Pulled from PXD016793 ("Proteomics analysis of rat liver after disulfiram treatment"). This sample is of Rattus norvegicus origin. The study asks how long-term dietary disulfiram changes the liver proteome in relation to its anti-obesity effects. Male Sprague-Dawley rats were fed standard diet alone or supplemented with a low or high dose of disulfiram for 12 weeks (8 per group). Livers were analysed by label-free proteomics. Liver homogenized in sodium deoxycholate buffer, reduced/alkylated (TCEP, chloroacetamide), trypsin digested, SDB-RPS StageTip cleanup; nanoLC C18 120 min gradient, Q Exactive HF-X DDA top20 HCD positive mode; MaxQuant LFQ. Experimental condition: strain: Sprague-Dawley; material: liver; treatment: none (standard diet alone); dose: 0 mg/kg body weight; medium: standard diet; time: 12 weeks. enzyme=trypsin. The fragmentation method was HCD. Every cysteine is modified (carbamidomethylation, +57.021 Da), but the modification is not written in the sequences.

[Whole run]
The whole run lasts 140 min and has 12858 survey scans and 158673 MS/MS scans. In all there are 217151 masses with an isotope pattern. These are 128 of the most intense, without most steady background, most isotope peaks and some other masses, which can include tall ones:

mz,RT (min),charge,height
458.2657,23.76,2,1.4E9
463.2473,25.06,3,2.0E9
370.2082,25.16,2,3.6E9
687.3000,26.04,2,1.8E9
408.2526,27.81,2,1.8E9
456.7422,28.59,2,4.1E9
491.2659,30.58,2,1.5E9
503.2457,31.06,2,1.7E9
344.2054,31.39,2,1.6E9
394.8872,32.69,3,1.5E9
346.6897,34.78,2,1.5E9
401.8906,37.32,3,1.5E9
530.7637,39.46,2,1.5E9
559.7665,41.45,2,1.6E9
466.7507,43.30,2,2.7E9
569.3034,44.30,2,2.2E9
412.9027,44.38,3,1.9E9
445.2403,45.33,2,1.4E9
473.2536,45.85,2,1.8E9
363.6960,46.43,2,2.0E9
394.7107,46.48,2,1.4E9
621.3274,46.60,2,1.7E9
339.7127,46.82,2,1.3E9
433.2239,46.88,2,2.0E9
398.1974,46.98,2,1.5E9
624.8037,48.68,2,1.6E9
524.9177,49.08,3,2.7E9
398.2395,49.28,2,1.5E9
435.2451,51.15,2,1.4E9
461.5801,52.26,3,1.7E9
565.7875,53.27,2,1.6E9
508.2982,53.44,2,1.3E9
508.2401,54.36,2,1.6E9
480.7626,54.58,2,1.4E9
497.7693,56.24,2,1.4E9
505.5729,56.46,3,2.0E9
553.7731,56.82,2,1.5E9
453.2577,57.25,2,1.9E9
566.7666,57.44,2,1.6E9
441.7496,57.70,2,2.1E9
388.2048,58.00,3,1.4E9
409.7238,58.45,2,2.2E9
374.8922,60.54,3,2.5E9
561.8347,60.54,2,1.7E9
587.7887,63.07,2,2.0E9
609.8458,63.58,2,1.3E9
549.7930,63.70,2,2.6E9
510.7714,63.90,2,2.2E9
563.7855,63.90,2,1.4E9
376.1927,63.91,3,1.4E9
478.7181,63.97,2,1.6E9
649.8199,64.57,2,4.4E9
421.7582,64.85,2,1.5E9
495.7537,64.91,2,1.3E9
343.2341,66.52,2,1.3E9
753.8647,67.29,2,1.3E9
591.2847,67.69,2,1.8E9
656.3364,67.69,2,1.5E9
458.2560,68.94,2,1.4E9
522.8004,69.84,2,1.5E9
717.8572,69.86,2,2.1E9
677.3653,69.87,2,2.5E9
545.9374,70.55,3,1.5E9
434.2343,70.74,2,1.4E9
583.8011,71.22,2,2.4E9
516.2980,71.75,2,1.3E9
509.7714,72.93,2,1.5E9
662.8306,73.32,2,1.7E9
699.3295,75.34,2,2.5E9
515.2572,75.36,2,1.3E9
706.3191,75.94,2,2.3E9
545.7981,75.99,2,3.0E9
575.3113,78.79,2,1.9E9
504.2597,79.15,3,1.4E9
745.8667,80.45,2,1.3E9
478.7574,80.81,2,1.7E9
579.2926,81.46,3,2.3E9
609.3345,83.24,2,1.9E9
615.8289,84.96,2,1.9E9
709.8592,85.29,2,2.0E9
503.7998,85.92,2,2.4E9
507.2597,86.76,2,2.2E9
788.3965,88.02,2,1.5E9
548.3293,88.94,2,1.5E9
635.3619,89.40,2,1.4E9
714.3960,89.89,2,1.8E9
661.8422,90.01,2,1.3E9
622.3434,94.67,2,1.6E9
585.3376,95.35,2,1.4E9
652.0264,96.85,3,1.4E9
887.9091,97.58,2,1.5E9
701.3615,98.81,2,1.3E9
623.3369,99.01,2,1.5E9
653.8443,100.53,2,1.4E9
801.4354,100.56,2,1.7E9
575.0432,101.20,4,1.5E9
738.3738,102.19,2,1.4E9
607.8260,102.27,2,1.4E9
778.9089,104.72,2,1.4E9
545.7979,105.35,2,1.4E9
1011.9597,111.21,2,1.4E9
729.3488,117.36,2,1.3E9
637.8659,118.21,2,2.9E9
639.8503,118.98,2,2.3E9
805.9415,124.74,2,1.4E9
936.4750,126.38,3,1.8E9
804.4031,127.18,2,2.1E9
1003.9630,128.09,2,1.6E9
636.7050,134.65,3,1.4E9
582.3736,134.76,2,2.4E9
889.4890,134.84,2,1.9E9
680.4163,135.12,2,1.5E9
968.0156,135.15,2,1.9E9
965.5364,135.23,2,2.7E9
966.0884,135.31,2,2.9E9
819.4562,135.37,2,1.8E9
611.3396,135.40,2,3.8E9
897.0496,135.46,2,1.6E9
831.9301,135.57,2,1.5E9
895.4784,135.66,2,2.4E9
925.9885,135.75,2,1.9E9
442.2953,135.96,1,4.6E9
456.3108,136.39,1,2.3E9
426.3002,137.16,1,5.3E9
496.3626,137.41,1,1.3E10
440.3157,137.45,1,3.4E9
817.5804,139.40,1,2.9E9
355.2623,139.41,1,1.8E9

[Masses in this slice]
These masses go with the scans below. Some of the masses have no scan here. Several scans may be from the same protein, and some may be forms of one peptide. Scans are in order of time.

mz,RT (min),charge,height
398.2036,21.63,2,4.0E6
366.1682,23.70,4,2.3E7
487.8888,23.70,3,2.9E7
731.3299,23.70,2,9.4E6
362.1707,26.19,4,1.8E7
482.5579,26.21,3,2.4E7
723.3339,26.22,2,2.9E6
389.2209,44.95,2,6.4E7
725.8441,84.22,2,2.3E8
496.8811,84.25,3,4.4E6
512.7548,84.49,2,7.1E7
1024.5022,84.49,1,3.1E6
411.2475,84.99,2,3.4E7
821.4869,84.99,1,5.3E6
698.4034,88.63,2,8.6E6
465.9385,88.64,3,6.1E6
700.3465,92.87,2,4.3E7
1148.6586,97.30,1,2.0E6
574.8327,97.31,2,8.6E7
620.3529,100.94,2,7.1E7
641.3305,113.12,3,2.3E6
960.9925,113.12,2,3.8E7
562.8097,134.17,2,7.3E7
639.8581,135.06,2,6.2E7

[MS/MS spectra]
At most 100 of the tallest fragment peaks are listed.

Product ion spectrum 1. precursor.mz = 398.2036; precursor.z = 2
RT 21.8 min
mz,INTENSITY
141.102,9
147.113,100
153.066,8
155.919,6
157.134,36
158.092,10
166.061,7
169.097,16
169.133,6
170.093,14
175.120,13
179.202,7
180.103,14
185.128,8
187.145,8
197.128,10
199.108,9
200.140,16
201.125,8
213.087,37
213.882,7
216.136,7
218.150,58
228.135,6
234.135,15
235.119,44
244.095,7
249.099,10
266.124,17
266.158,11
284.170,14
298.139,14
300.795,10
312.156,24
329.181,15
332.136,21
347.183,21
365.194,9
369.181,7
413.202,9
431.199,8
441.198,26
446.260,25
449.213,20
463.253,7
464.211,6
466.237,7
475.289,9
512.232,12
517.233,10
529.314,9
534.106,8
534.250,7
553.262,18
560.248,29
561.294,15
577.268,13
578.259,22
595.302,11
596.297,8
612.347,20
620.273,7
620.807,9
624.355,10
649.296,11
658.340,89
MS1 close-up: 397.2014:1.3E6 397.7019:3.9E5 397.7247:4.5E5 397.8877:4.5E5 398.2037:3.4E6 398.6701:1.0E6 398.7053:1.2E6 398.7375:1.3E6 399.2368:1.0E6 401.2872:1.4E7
Matched peaks: 147.113 = y1, 658.340 = y6, 218.150 = y2, 235.119 = b2, 213.087 = internal PD, 560.248 = b5-18, 441.198 = internal PDVE, 446.260 = y4, 312.156 = internal PDV, 578.259 = b5, 332.136 = b3-18, 449.213 = b4, 200.140 = y2-18, 561.294 = y5, 329.181 = y3-18, 512.232 = internal PDVEA, 649.296 = b6, 431.199 = b4-18, 201.125 = y2-17
Peptide matches:
1. HPDVEAK | secure

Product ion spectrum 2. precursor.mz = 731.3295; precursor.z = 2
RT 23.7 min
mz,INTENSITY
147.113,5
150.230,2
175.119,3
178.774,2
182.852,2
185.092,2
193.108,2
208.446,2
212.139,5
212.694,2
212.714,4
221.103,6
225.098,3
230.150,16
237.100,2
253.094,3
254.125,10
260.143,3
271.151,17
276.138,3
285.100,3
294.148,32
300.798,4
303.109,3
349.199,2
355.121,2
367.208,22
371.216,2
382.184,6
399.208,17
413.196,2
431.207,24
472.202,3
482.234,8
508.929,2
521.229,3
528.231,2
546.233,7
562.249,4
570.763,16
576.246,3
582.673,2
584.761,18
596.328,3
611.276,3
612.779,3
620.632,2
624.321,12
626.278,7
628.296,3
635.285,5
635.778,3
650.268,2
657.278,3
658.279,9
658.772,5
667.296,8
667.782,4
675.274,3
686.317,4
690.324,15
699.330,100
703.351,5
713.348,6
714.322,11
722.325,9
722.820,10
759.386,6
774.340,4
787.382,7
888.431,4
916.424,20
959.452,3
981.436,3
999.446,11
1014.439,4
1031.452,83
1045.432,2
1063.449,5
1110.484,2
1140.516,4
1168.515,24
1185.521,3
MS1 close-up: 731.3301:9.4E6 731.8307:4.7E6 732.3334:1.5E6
Matched peaks: 699.330 = parent-64^2+, 1031.452 = b8, 294.148 = y2, 1168.515 = b9, 431.207 = y3, 367.208 = y3-64, 916.424 = b7, 584.761 = b9^2+, 271.151 = b2, 399.208 = b3, 230.150 = y2-64, 624.321 = b5, 999.446 = y8-64, 722.820 = parent-17^2+, 254.125 = b2-17, 722.325 = parent-18^2+, 658.279 = b10^2+, 482.234 = y4-64, 787.382 = b6, 546.233 = y4, 759.386 = a6, 382.184 = b3-17, 1063.449 = y8, 147.113 = y1, 888.431 = a7, 1140.516 = a9, 774.340 = y6-64, 253.094 = internal DH, 611.276 = y5-64, 285.100 = internal HM[+15.9949], 576.246 = b9-17^2+, 596.328 = a5, 225.098 = internal DH-28, 276.138 = y2-18, 675.274 = y5, 413.196 = y3-18, 1045.432 = y8-18, 371.216 = a3
Peptide matches:
1. NRQPQYEDHM[+15.9949]K | secure

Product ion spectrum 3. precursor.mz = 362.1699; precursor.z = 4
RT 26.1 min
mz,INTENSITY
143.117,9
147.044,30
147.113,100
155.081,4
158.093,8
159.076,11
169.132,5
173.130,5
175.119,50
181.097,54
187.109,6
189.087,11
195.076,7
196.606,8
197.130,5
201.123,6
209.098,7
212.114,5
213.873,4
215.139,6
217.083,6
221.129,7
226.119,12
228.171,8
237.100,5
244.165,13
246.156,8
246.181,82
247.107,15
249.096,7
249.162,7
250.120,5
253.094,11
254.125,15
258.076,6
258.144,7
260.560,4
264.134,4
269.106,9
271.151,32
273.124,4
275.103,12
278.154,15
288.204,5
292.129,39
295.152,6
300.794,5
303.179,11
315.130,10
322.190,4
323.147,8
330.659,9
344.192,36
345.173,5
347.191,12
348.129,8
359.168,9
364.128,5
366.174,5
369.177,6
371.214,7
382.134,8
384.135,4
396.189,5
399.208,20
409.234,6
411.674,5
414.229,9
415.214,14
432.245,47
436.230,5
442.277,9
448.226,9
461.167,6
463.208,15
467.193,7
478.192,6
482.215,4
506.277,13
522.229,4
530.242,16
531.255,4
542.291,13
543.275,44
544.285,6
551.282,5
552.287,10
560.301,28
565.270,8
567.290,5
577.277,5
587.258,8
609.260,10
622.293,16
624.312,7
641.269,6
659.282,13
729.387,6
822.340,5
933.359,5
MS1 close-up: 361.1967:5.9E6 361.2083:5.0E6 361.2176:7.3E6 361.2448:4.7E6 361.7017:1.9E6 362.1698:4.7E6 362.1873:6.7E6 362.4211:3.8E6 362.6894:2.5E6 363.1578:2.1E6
Compared with scan 2, the neutral mass is about 15.99 Da lighter. Recurring here: that scan's b2, b3, b5 and y1. Shifted by that mass: that scan's y2 to 278.154, y3 to 415.214, y4 to 530.242, y5 to 659.282.
Matched peaks: 147.113 = y1, 271.151 = b2, 399.208 = b3, 530.242 = y4, 278.154 = y2, 254.125 = b2-17, 415.214 = y3, 659.282 = y5, 382.134 = internal EDH, 467.193 = y7-17^2+, 371.214 = a3, 624.312 = b5, 641.269 = y5-18, 364.128 = internal EDH-18, 933.359 = y7-17, 822.340 = y6, 411.674 = y6^2+, 384.135 = internal DHM
Peptide matches:
1. NRQPQYEDHMK | secure

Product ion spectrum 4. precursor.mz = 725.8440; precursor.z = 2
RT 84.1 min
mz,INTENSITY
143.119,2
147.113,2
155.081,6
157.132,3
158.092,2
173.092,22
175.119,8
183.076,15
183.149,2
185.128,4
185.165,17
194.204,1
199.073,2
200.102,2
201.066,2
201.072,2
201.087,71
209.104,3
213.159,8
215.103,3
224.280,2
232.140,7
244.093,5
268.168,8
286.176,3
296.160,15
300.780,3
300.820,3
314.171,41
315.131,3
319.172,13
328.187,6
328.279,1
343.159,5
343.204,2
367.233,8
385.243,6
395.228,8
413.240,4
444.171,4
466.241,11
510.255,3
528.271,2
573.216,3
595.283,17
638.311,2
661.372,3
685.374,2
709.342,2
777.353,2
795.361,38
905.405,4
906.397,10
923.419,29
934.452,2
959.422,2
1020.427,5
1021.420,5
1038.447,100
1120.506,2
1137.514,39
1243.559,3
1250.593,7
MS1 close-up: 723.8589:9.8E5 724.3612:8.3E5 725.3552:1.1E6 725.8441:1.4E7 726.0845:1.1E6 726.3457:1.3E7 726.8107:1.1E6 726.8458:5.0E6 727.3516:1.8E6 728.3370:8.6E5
Matched peaks: 1038.447 = y9, 201.087 = b2, 314.171 = b3, 1137.514 = y10, 795.361 = y7, 923.419 = y8, 173.092 = a2, 595.283 = y5, 185.165 = internal LV-28, 183.076 = b2-18, 296.160 = b3-18, 319.172 = y3, 466.241 = y4, 906.397 = y8-17, 395.228 = b4-18, 213.159 = internal LV, 175.119 = y1, 1250.593 = y11, 232.140 = y2, 328.187 = internal LVD, 385.243 = a4, 244.093 = internal DQ, 343.159 = internal VDQ, 1021.420 = y9-17, 905.405 = y8-18, 444.171 = internal DQAE, 185.128 = internal AL, 413.240 = b4, 315.131 = internal DQA, 215.103 = internal VD, 286.176 = a3, 157.132 = internal AL-28, 510.255 = b5-18, 528.271 = b5, 158.092 = y1-17, 638.311 = b6-18, 777.353 = y7-18, 200.102 = internal QA
Peptide matches:
1. EALVDQAEEFSGR | secure

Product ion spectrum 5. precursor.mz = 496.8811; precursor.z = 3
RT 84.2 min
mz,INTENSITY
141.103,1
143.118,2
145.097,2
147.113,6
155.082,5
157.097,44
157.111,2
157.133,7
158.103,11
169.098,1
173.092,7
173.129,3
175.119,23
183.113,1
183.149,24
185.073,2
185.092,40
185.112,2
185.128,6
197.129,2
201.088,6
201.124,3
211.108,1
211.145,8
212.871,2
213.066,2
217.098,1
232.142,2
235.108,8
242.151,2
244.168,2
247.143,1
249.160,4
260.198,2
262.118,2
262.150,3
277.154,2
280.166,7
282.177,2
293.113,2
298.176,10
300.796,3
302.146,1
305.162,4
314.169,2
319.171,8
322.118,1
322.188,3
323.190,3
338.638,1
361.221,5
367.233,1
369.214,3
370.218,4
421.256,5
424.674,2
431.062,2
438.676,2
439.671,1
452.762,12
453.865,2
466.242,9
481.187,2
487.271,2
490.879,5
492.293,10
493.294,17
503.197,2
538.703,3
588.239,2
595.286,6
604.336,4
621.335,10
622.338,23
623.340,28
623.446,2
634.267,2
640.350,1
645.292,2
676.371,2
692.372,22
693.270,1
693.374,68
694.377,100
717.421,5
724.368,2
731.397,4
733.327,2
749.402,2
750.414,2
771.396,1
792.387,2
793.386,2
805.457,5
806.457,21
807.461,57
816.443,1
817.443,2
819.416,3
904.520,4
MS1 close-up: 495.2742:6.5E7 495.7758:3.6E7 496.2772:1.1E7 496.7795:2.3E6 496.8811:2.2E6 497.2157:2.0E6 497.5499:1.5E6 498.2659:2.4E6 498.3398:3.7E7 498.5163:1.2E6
Matched peaks: 175.119 = y1, 466.242 = y4, 319.171 = y3, 173.092 = a2, 595.286 = y5, 201.088 = b2, 490.879 = parent-18^3+, 538.703 = y9^2+, 481.187 = y8^2+, 232.142 = y2, 588.239 = y10^2+, 314.169 = b3, 453.865 = y12^3+, 302.146 = y3-17
Peptide matches:
1. EALVDQAEEFSGR with a calcium ion in place of two protons (+37.947 Da); the site is not settled | uncertain

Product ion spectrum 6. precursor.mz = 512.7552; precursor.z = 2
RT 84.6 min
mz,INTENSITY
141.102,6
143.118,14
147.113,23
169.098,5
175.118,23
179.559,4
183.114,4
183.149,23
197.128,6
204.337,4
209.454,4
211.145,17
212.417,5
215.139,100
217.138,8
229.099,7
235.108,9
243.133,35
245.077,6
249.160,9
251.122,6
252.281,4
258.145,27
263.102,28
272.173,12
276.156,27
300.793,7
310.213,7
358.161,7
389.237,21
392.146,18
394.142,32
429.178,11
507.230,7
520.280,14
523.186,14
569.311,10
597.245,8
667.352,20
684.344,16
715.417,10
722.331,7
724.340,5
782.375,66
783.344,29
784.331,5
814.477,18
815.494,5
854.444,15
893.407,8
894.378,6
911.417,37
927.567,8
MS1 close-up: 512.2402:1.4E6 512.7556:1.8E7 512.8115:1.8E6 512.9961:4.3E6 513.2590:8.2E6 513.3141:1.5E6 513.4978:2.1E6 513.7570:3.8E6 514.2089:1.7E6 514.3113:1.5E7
Matched peaks: 215.139 = a2, 782.375 = y6, 911.417 = y7, 243.133 = b2, 394.142 = internal DFM, 263.102 = internal DF, 276.156 = y2, 258.145 = y2-18, 147.113 = y1, 389.237 = y3, 667.352 = y5, 392.146 = internal EDF, 523.186 = internal EDFM, 520.280 = y4, 235.108 = internal DF-28, 893.407 = y7-18, 358.161 = b3, 507.230 = internal DFMI, 245.077 = internal ED
Peptide matches:
1. LEDFMIEK | secure

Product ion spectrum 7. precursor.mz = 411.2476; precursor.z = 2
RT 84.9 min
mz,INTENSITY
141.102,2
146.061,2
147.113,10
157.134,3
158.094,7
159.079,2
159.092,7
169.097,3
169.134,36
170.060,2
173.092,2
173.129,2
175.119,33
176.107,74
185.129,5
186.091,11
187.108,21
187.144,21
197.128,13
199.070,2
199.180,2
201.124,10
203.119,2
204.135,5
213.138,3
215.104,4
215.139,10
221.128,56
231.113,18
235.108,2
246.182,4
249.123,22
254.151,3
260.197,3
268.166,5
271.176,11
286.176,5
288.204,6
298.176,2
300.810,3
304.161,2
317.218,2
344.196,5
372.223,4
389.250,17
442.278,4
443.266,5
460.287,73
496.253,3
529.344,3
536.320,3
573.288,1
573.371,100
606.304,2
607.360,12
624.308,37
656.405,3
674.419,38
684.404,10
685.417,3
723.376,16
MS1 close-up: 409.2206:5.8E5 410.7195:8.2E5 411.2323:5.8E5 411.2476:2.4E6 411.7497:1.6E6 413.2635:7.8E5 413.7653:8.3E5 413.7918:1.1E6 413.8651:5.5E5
Matched peaks: 573.371 = y5, 460.287 = y4, 221.128 = a2, 674.419 = y6, 175.119 = y1, 249.123 = b2, 187.144 = internal TI-28, 231.113 = b2-18, 389.250 = y3, 197.128 = internal TI-18, 271.176 = y2-17, 215.139 = internal TI, 158.094 = y1-17, 288.204 = y2, 185.129 = internal IA, 443.266 = y4-17, 286.176 = internal TIA, 344.196 = b3-18, 268.166 = internal TIA-18, 372.223 = y3-17, 442.278 = y4-18, 157.134 = internal IA-28, 656.405 = y6-18, 173.092 = internal AT
Peptide matches:
1. FTIATLR | secure

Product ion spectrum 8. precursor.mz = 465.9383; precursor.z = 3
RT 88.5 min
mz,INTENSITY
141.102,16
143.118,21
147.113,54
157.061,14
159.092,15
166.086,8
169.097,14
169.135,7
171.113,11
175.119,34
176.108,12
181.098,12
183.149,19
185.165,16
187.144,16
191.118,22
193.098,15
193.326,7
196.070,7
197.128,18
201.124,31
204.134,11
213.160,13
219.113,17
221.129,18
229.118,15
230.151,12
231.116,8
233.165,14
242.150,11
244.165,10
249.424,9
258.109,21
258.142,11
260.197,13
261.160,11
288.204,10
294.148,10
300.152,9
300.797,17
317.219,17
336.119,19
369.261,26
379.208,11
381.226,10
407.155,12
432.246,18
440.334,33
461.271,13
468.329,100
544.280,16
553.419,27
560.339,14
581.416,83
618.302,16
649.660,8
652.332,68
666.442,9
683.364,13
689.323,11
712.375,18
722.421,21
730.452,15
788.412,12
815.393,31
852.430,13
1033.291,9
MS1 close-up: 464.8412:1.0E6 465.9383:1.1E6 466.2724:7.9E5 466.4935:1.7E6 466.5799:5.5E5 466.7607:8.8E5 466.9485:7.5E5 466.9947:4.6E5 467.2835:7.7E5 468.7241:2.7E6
Matched peaks: 468.329 = b4, 581.416 = b5, 652.332 = y6, 147.113 = y1, 440.334 = a4, 815.393 = y7, 553.419 = a5, 369.261 = b3, 336.119 = internal GYD, 432.246 = y4, 317.219 = y3, 407.155 = internal GYDA
Peptide matches:
1. RIVVLYGYDAVK | secure

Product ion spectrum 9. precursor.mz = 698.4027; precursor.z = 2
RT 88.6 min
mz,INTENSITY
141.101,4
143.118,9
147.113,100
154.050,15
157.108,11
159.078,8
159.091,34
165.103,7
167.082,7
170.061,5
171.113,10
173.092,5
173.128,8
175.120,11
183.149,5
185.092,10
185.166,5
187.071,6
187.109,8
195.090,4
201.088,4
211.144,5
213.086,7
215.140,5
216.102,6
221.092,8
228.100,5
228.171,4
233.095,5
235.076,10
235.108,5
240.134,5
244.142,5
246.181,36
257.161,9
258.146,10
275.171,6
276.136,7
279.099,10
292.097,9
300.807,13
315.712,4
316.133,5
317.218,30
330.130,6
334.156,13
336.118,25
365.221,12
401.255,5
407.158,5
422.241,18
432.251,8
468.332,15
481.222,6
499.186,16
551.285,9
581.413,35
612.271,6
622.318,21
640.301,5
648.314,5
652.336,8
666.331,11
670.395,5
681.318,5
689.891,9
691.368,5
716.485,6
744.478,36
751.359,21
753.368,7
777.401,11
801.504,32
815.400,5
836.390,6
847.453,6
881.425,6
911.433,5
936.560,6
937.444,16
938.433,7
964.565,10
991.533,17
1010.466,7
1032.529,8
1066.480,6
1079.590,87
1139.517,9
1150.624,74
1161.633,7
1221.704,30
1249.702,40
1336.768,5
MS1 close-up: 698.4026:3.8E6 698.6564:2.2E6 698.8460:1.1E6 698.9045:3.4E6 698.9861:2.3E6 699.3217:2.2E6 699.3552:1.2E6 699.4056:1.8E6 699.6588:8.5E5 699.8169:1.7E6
Same neutral mass as scan 8, in a different charge state and at about the same time. The peaks in common include scan 8's b4, b5, y1, y3, y4, y6 and y7.
Matched peaks: 147.113 = y1, 1079.590 = b9, 1150.624 = b10, 1249.702 = b11, 744.478 = b6, 246.181 = y2, 581.413 = b5, 801.504 = b7, 317.218 = y3, 1221.704 = y11-18, 336.118 = internal GYD, 499.186 = internal YGYD, 468.332 = b4, 279.099 = internal YD, 964.565 = b8, 171.113 = internal AV, 689.891 = parent-17^2+, 143.118 = internal AV-28, 432.251 = y4, 221.092 = internal YG, 652.336 = y6, 159.078 = internal DA-28, 716.485 = a6, 187.071 = internal DA, 911.433 = y8-17, 401.255 = b7^2+, 815.400 = y7, 407.158 = internal GYDA, 228.171 = y2-18
Peptide matches:
1. RIVVLYGYDAVK | secure

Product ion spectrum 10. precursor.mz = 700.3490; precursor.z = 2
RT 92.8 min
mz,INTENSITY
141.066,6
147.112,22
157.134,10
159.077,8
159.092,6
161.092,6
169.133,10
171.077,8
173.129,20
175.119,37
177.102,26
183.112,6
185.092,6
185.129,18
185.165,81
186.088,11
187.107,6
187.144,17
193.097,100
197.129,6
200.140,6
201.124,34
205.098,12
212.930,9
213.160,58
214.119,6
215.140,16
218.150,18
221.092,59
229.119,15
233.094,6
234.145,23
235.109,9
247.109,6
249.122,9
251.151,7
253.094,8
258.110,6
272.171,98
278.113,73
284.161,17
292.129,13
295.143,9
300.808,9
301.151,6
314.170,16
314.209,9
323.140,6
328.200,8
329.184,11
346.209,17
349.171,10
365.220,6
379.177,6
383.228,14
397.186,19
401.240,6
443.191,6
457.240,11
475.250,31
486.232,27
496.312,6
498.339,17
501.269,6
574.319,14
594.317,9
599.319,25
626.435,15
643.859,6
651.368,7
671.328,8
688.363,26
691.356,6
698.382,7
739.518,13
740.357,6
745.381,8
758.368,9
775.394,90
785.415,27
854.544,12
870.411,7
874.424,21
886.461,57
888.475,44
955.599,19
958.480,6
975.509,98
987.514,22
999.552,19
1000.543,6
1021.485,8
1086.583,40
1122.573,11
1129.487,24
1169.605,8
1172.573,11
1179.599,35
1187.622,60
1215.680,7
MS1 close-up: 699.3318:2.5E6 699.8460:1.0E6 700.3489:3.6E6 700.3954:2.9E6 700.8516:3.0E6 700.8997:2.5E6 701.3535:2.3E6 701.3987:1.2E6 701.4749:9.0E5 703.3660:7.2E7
Matched peaks: 193.097 = a2, 975.509 = y9, 775.394 = y7, 278.113 = b3, 221.092 = b2, 888.475 = y8, 1179.599 = y11, 201.124 = y2-17, 475.250 = y4, 688.363 = y6, 147.112 = y1, 218.150 = y2, 346.209 = y3, 574.319 = y5, 292.129 = internal GFS, 1122.573 = y10, 457.240 = y4-18, 329.184 = y3-17, 758.368 = y7-17, 671.328 = y6-17, 328.200 = y3-18, 200.140 = y2-18, 958.480 = y9-17, 301.151 = internal SNV
Peptide matches:
1. GYGFSLSNVEQAK | secure
Probable second peptide in the scan: VLTSLTSVLHDSK (2+), giving 213.160 = b2, 234.145 = y2, 314.209 = b3, 349.171 = y3, 401.240 = b4, 486.232 = y4, 698.382 = y6, 785.415 = y7, 886.461 = y8, 999.552 = y9, 1086.583 = y10, 1187.622 = y11

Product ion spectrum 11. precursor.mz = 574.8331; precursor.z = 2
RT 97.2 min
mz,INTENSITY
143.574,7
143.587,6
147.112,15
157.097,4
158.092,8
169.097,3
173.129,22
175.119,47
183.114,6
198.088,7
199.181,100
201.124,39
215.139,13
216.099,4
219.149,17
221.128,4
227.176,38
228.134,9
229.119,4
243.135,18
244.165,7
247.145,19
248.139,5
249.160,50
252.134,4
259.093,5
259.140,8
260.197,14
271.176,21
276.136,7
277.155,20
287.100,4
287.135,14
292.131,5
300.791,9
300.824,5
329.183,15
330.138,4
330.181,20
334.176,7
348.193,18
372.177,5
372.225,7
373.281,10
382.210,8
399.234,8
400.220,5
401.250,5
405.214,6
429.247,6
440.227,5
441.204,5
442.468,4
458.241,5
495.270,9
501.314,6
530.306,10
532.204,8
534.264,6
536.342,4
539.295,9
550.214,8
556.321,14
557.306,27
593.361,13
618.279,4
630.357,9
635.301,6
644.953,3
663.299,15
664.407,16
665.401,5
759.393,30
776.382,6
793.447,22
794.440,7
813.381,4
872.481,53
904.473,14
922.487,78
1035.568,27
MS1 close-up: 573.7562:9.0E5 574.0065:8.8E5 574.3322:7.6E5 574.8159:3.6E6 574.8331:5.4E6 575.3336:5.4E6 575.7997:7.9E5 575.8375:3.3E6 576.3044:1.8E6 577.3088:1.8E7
Matched peaks: 199.181 = a2, 922.487 = y8, 227.176 = b2, 1035.568 = y9, 793.447 = y7, 664.407 = y6, 147.112 = y1, 260.197 = y2, 904.473 = y8-18, 593.361 = y5, 373.281 = y3, 334.176 = internal GYL, 776.382 = b7, 405.214 = internal AGYL, 372.177 = internal LEE, 292.131 = internal AGY, 536.342 = y4
Peptide matches:
1. ILEEAGYLIK | secure

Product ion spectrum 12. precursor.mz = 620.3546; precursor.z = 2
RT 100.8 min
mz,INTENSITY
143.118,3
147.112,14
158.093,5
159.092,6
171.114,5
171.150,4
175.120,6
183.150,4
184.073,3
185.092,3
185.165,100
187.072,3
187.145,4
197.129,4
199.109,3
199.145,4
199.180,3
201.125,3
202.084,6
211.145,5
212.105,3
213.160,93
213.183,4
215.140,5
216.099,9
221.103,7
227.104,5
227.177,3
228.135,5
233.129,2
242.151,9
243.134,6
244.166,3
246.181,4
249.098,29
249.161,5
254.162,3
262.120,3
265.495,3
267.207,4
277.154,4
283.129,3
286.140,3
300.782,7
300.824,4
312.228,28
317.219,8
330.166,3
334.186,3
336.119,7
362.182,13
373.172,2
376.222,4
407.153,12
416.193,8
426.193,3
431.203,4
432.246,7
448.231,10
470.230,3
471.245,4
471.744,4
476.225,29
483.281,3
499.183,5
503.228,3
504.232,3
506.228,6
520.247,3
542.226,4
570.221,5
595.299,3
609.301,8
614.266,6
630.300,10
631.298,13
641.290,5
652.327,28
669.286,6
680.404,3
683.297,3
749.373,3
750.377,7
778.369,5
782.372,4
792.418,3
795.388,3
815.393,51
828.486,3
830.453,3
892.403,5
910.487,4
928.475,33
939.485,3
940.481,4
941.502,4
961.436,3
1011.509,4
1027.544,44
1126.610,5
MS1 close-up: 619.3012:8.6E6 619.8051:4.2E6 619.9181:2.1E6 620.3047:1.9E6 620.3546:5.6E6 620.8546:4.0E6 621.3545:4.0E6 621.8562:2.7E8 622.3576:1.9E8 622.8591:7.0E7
Relative to scan 9, the neutral mass is about 156.10 Da lighter. Recurring here: that scan's y1, y2, y3, y4, y6 and y7. Shifted by that mass: that scan's b4 to 312.228 (b3 here).
Matched peaks: 185.165 = a2, 213.160 = b2, 815.393 = y7, 1027.544 = y9, 928.475 = y8, 312.228 = b3, 652.327 = y6, 147.112 = y1, 407.153 = internal GYDA, 317.219 = y3, 336.119 = internal GYD, 432.246 = y4, 1126.610 = y10, 171.114 = internal AV, 499.183 = internal YGYD, 249.161 = internal LY-28, 199.145 = internal VV, 246.181 = y2, 277.154 = internal LY, 171.150 = internal VV-28, 376.222 = internal VLY, 595.299 = y5, 143.118 = internal AV-28, 286.140 = internal DAV, 187.072 = internal DA
Peptide matches:
1. IVVLYGYDAVK | secure

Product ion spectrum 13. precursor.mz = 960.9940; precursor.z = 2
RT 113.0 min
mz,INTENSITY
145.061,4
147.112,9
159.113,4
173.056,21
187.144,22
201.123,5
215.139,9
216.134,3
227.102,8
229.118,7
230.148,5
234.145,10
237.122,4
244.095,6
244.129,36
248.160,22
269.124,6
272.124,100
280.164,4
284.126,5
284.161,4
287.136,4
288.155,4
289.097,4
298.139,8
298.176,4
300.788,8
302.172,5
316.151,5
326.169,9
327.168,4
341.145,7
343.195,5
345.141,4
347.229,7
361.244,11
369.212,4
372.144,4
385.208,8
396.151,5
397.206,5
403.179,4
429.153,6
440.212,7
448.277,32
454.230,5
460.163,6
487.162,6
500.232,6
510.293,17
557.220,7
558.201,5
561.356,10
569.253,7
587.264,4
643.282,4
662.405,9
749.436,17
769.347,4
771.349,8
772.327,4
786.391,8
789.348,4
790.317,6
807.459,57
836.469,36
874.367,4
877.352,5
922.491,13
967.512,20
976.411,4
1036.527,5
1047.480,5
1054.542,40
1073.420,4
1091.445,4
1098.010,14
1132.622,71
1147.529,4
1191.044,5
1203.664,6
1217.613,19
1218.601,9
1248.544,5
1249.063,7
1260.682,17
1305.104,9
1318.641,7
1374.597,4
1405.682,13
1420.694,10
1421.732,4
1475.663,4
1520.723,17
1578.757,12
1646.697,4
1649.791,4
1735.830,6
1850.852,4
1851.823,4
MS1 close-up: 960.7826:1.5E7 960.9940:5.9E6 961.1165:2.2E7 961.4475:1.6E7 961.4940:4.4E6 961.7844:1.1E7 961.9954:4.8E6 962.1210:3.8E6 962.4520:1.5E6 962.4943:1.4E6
Matched peaks: 1132.622 = y10, 807.459 = y7, 187.144 = a2, 510.293 = y4, 1260.682 = y12, 922.491 = y8, 1578.757 = y15, 234.145 = y2, 1420.694 = y13, 147.112 = y1, 215.139 = b2, 326.169 = b3-17, 771.349 = b8-18, 347.229 = y3, 269.124 = internal QGT-18, 1203.664 = y11, 343.195 = b3, 397.206 = internal APID, 643.282 = b6-18, 789.348 = b8, 289.097 = internal CGA, 772.327 = b8-17, 298.176 = internal PSI, 280.164 = internal PSI-18, 287.136 = internal QGT, 216.134 = y2-18
Peptide matches:
1. TLQGTCGAPIDPSIYLSK | secure
Probable second peptide in the scan: DGVLDSVTDQDSKDSTYSMSSTLSLTK (3+), giving 173.056 = b2, 248.160 = y2, 272.124 = b3, 361.244 = y3, 385.208 = b4, 448.277 = y4, 500.232 = b5, 561.356 = y5, 587.264 = b6, 662.405 = y6, 749.436 = y7, 836.469 = y8, 967.512 = y9, 1054.542 = y10, 1217.613 = y11, 1405.682 = y13, 1735.830 = y16

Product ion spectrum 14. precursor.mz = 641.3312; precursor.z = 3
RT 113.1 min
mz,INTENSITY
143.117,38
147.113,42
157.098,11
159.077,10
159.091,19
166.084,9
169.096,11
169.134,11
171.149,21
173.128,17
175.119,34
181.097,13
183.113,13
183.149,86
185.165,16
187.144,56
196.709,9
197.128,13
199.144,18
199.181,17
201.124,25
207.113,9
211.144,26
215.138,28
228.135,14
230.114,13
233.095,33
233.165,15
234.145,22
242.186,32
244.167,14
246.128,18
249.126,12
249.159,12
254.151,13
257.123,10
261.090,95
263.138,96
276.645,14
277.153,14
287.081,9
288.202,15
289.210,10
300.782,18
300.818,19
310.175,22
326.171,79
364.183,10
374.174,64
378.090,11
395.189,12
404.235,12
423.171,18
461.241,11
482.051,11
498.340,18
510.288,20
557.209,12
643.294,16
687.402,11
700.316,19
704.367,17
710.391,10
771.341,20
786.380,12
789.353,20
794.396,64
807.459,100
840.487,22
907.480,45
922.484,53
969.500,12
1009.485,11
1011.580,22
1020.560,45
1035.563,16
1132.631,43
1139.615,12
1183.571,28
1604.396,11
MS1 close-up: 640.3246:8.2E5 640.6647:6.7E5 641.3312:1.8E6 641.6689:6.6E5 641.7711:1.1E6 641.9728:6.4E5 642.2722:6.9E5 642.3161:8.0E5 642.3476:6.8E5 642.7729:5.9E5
Matched peaks: 807.459 = y7, 326.171 = b3-17, 187.144 = a2, 922.484 = y8, 1132.631 = y10, 147.113 = y1, 215.138 = b2, 234.145 = y2, 771.341 = b8-18, 789.353 = b8, 510.288 = y4, 700.316 = b7-18, 1035.563 = y9, 643.294 = b6-18, 197.128 = b2-18, 404.235 = y7^2+, 461.241 = internal PSIY, 364.183 = internal SIY
Peptide matches:
1. TLQGTCGAPIDPSIYLSK isolated at M+1 | probable

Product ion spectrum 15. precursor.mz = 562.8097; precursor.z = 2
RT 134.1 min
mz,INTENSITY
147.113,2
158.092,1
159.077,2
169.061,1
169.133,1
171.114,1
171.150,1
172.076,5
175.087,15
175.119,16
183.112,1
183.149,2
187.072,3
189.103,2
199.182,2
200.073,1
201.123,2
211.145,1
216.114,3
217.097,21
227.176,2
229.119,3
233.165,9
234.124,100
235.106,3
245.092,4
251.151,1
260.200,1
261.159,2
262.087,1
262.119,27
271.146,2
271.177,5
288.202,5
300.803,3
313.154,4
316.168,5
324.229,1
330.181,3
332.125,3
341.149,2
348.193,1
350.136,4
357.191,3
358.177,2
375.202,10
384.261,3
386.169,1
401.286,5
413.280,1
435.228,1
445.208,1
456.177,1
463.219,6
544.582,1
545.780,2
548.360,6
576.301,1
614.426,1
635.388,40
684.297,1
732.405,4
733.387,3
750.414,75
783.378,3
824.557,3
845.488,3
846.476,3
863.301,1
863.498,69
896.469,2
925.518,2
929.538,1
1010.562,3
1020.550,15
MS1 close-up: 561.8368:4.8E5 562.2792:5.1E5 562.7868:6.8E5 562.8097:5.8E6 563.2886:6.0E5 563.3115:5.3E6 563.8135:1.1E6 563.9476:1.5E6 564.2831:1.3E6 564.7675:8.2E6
Matched peaks: 234.124 = a2, 750.414 = y6, 863.498 = y7, 635.388 = y5, 262.119 = b2, 217.097 = internal SF-18, 175.119 = y1, 375.202 = b3, 233.165 = internal FI-28, 548.360 = y4, 463.219 = internal FIDS, 401.286 = y3, 288.202 = y2, 271.177 = y2-17, 732.405 = y6-18, 245.092 = b2-17, 350.136 = internal DSF, 357.191 = b3-18, 229.119 = internal ID, 846.476 = y7-17, 1010.562 = y8, 733.387 = y6-17, 332.125 = internal DSF-18, 384.261 = y3-17, 235.106 = internal SF, 330.181 = internal SFL-18, 845.488 = y7-18, 201.123 = internal ID-28, 199.182 = internal LI-28, 261.159 = internal FI, 227.176 = internal LI, 358.177 = b3-17, 158.092 = y1-17, 348.193 = internal SFL
Peptide matches:
1. NFIDSFLIR | secure

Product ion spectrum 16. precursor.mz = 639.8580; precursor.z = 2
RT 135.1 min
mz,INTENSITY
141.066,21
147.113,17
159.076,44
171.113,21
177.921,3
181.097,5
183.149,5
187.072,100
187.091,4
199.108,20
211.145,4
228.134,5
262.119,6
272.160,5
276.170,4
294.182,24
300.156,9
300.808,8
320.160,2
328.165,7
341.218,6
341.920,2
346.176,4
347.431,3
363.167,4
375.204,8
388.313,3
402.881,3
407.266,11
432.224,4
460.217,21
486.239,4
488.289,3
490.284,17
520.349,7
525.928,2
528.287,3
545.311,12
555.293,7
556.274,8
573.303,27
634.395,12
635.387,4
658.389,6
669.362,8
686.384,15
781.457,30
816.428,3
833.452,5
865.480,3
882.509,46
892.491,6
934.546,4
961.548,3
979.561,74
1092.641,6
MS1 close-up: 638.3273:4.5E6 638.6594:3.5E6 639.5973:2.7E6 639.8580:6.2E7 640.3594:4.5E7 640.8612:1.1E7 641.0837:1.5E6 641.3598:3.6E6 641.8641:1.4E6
Matched peaks: 187.072 = b2, 979.561 = y8, 882.509 = y7, 159.076 = a2, 781.457 = y6, 573.303 = internal PTFNI, 294.182 = y2, 171.113 = internal PT-28, 460.217 = internal PTFN, 199.108 = internal PT, 147.113 = y1, 490.284 = y8^2+, 686.384 = internal PTFNIL, 634.395 = y5, 407.266 = y3, 300.156 = b3, 375.204 = internal FNI, 520.349 = y4, 328.165 = internal PTF-18, 341.218 = internal NIL, 1092.641 = y9, 262.119 = internal FN, 183.149 = internal LP-28, 181.097 = internal PT-18, 228.134 = internal NI, 272.160 = a3, 211.145 = internal LP, 363.167 = internal TFN, 276.170 = y2-18, 346.176 = internal PTF, 961.548 = y8-18, 488.289 = internal FNIL, 865.480 = y7-17
Peptide matches:
1. GELPTFNILFK | secure

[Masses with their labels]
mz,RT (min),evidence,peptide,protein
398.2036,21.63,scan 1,HPDVEAK,Cyp2a2 (or a close relative)
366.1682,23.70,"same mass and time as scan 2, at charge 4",NRQPQYEDHM[+15.9949]K,Cyp2a2 (or a close relative)
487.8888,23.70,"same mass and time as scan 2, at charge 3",NRQPQYEDHM[+15.9949]K,Cyp2a2 (or a close relative)
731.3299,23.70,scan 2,NRQPQYEDHM[+15.9949]K,Cyp2a2 (or a close relative)
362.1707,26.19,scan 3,NRQPQYEDHMK,Cyp2a2 (or a close relative)
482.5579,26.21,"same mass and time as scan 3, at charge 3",NRQPQYEDHMK,Cyp2a2 (or a close relative)
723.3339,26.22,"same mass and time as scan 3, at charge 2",NRQPQYEDHMK,Cyp2a2 (or a close relative)
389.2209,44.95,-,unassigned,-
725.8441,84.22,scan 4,EALVDQAEEFSGR,Cyp2a2 (or a close relative)
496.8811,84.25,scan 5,"EALVDQAEEFSGR and a calcium ion in place of two protons (+37.947 Da), position not fixed by the fragments (only a guess)","Cyp2a2 (or a close relative), if the peptide is right"
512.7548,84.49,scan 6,LEDFMIEK,Cyp2a2 (or a close relative)
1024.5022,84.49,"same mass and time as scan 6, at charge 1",LEDFMIEK,Cyp2a2 (or a close relative)
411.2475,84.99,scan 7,FTIATLR,Cyp2a2
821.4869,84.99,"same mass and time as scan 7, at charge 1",FTIATLR,Cyp2a2
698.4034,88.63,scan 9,RIVVLYGYDAVK,Cyp2a2
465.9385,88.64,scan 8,RIVVLYGYDAVK,Cyp2a2
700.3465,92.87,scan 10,GYGFSLSNVEQAK,Cyp2a2
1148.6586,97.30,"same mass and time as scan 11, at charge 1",ILEEAGYLIK,Cyp2a2 (or a close relative)
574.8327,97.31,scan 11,ILEEAGYLIK,Cyp2a2 (or a close relative)
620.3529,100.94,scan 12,IVVLYGYDAVK,Cyp2a2
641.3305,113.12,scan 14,TLQGTCGAPIDPSIYLSK isolated at M+1,Cyp2a2
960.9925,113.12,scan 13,TLQGTCGAPIDPSIYLSK,Cyp2a2
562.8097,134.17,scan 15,NFIDSFLIR,Cyp2a2 (or a close relative)
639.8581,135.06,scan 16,GELPTFNILFK,Cyp2a2

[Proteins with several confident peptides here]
- Scans 1, 2, 3, 4, 6, 7, 8, 9, 10, 11, 12, 13, 14, 15 and 16: 12 peptides of Cytochrome P450 2A2 (Cyp2a2, P15149). These scans cover residues 76-124, 129-135, 148-175, 243-250, 265-273, 318-324 and 336-346 of its 492 residues. 6 of the peptides could also come from a close relative. Scan 5 may belong here too.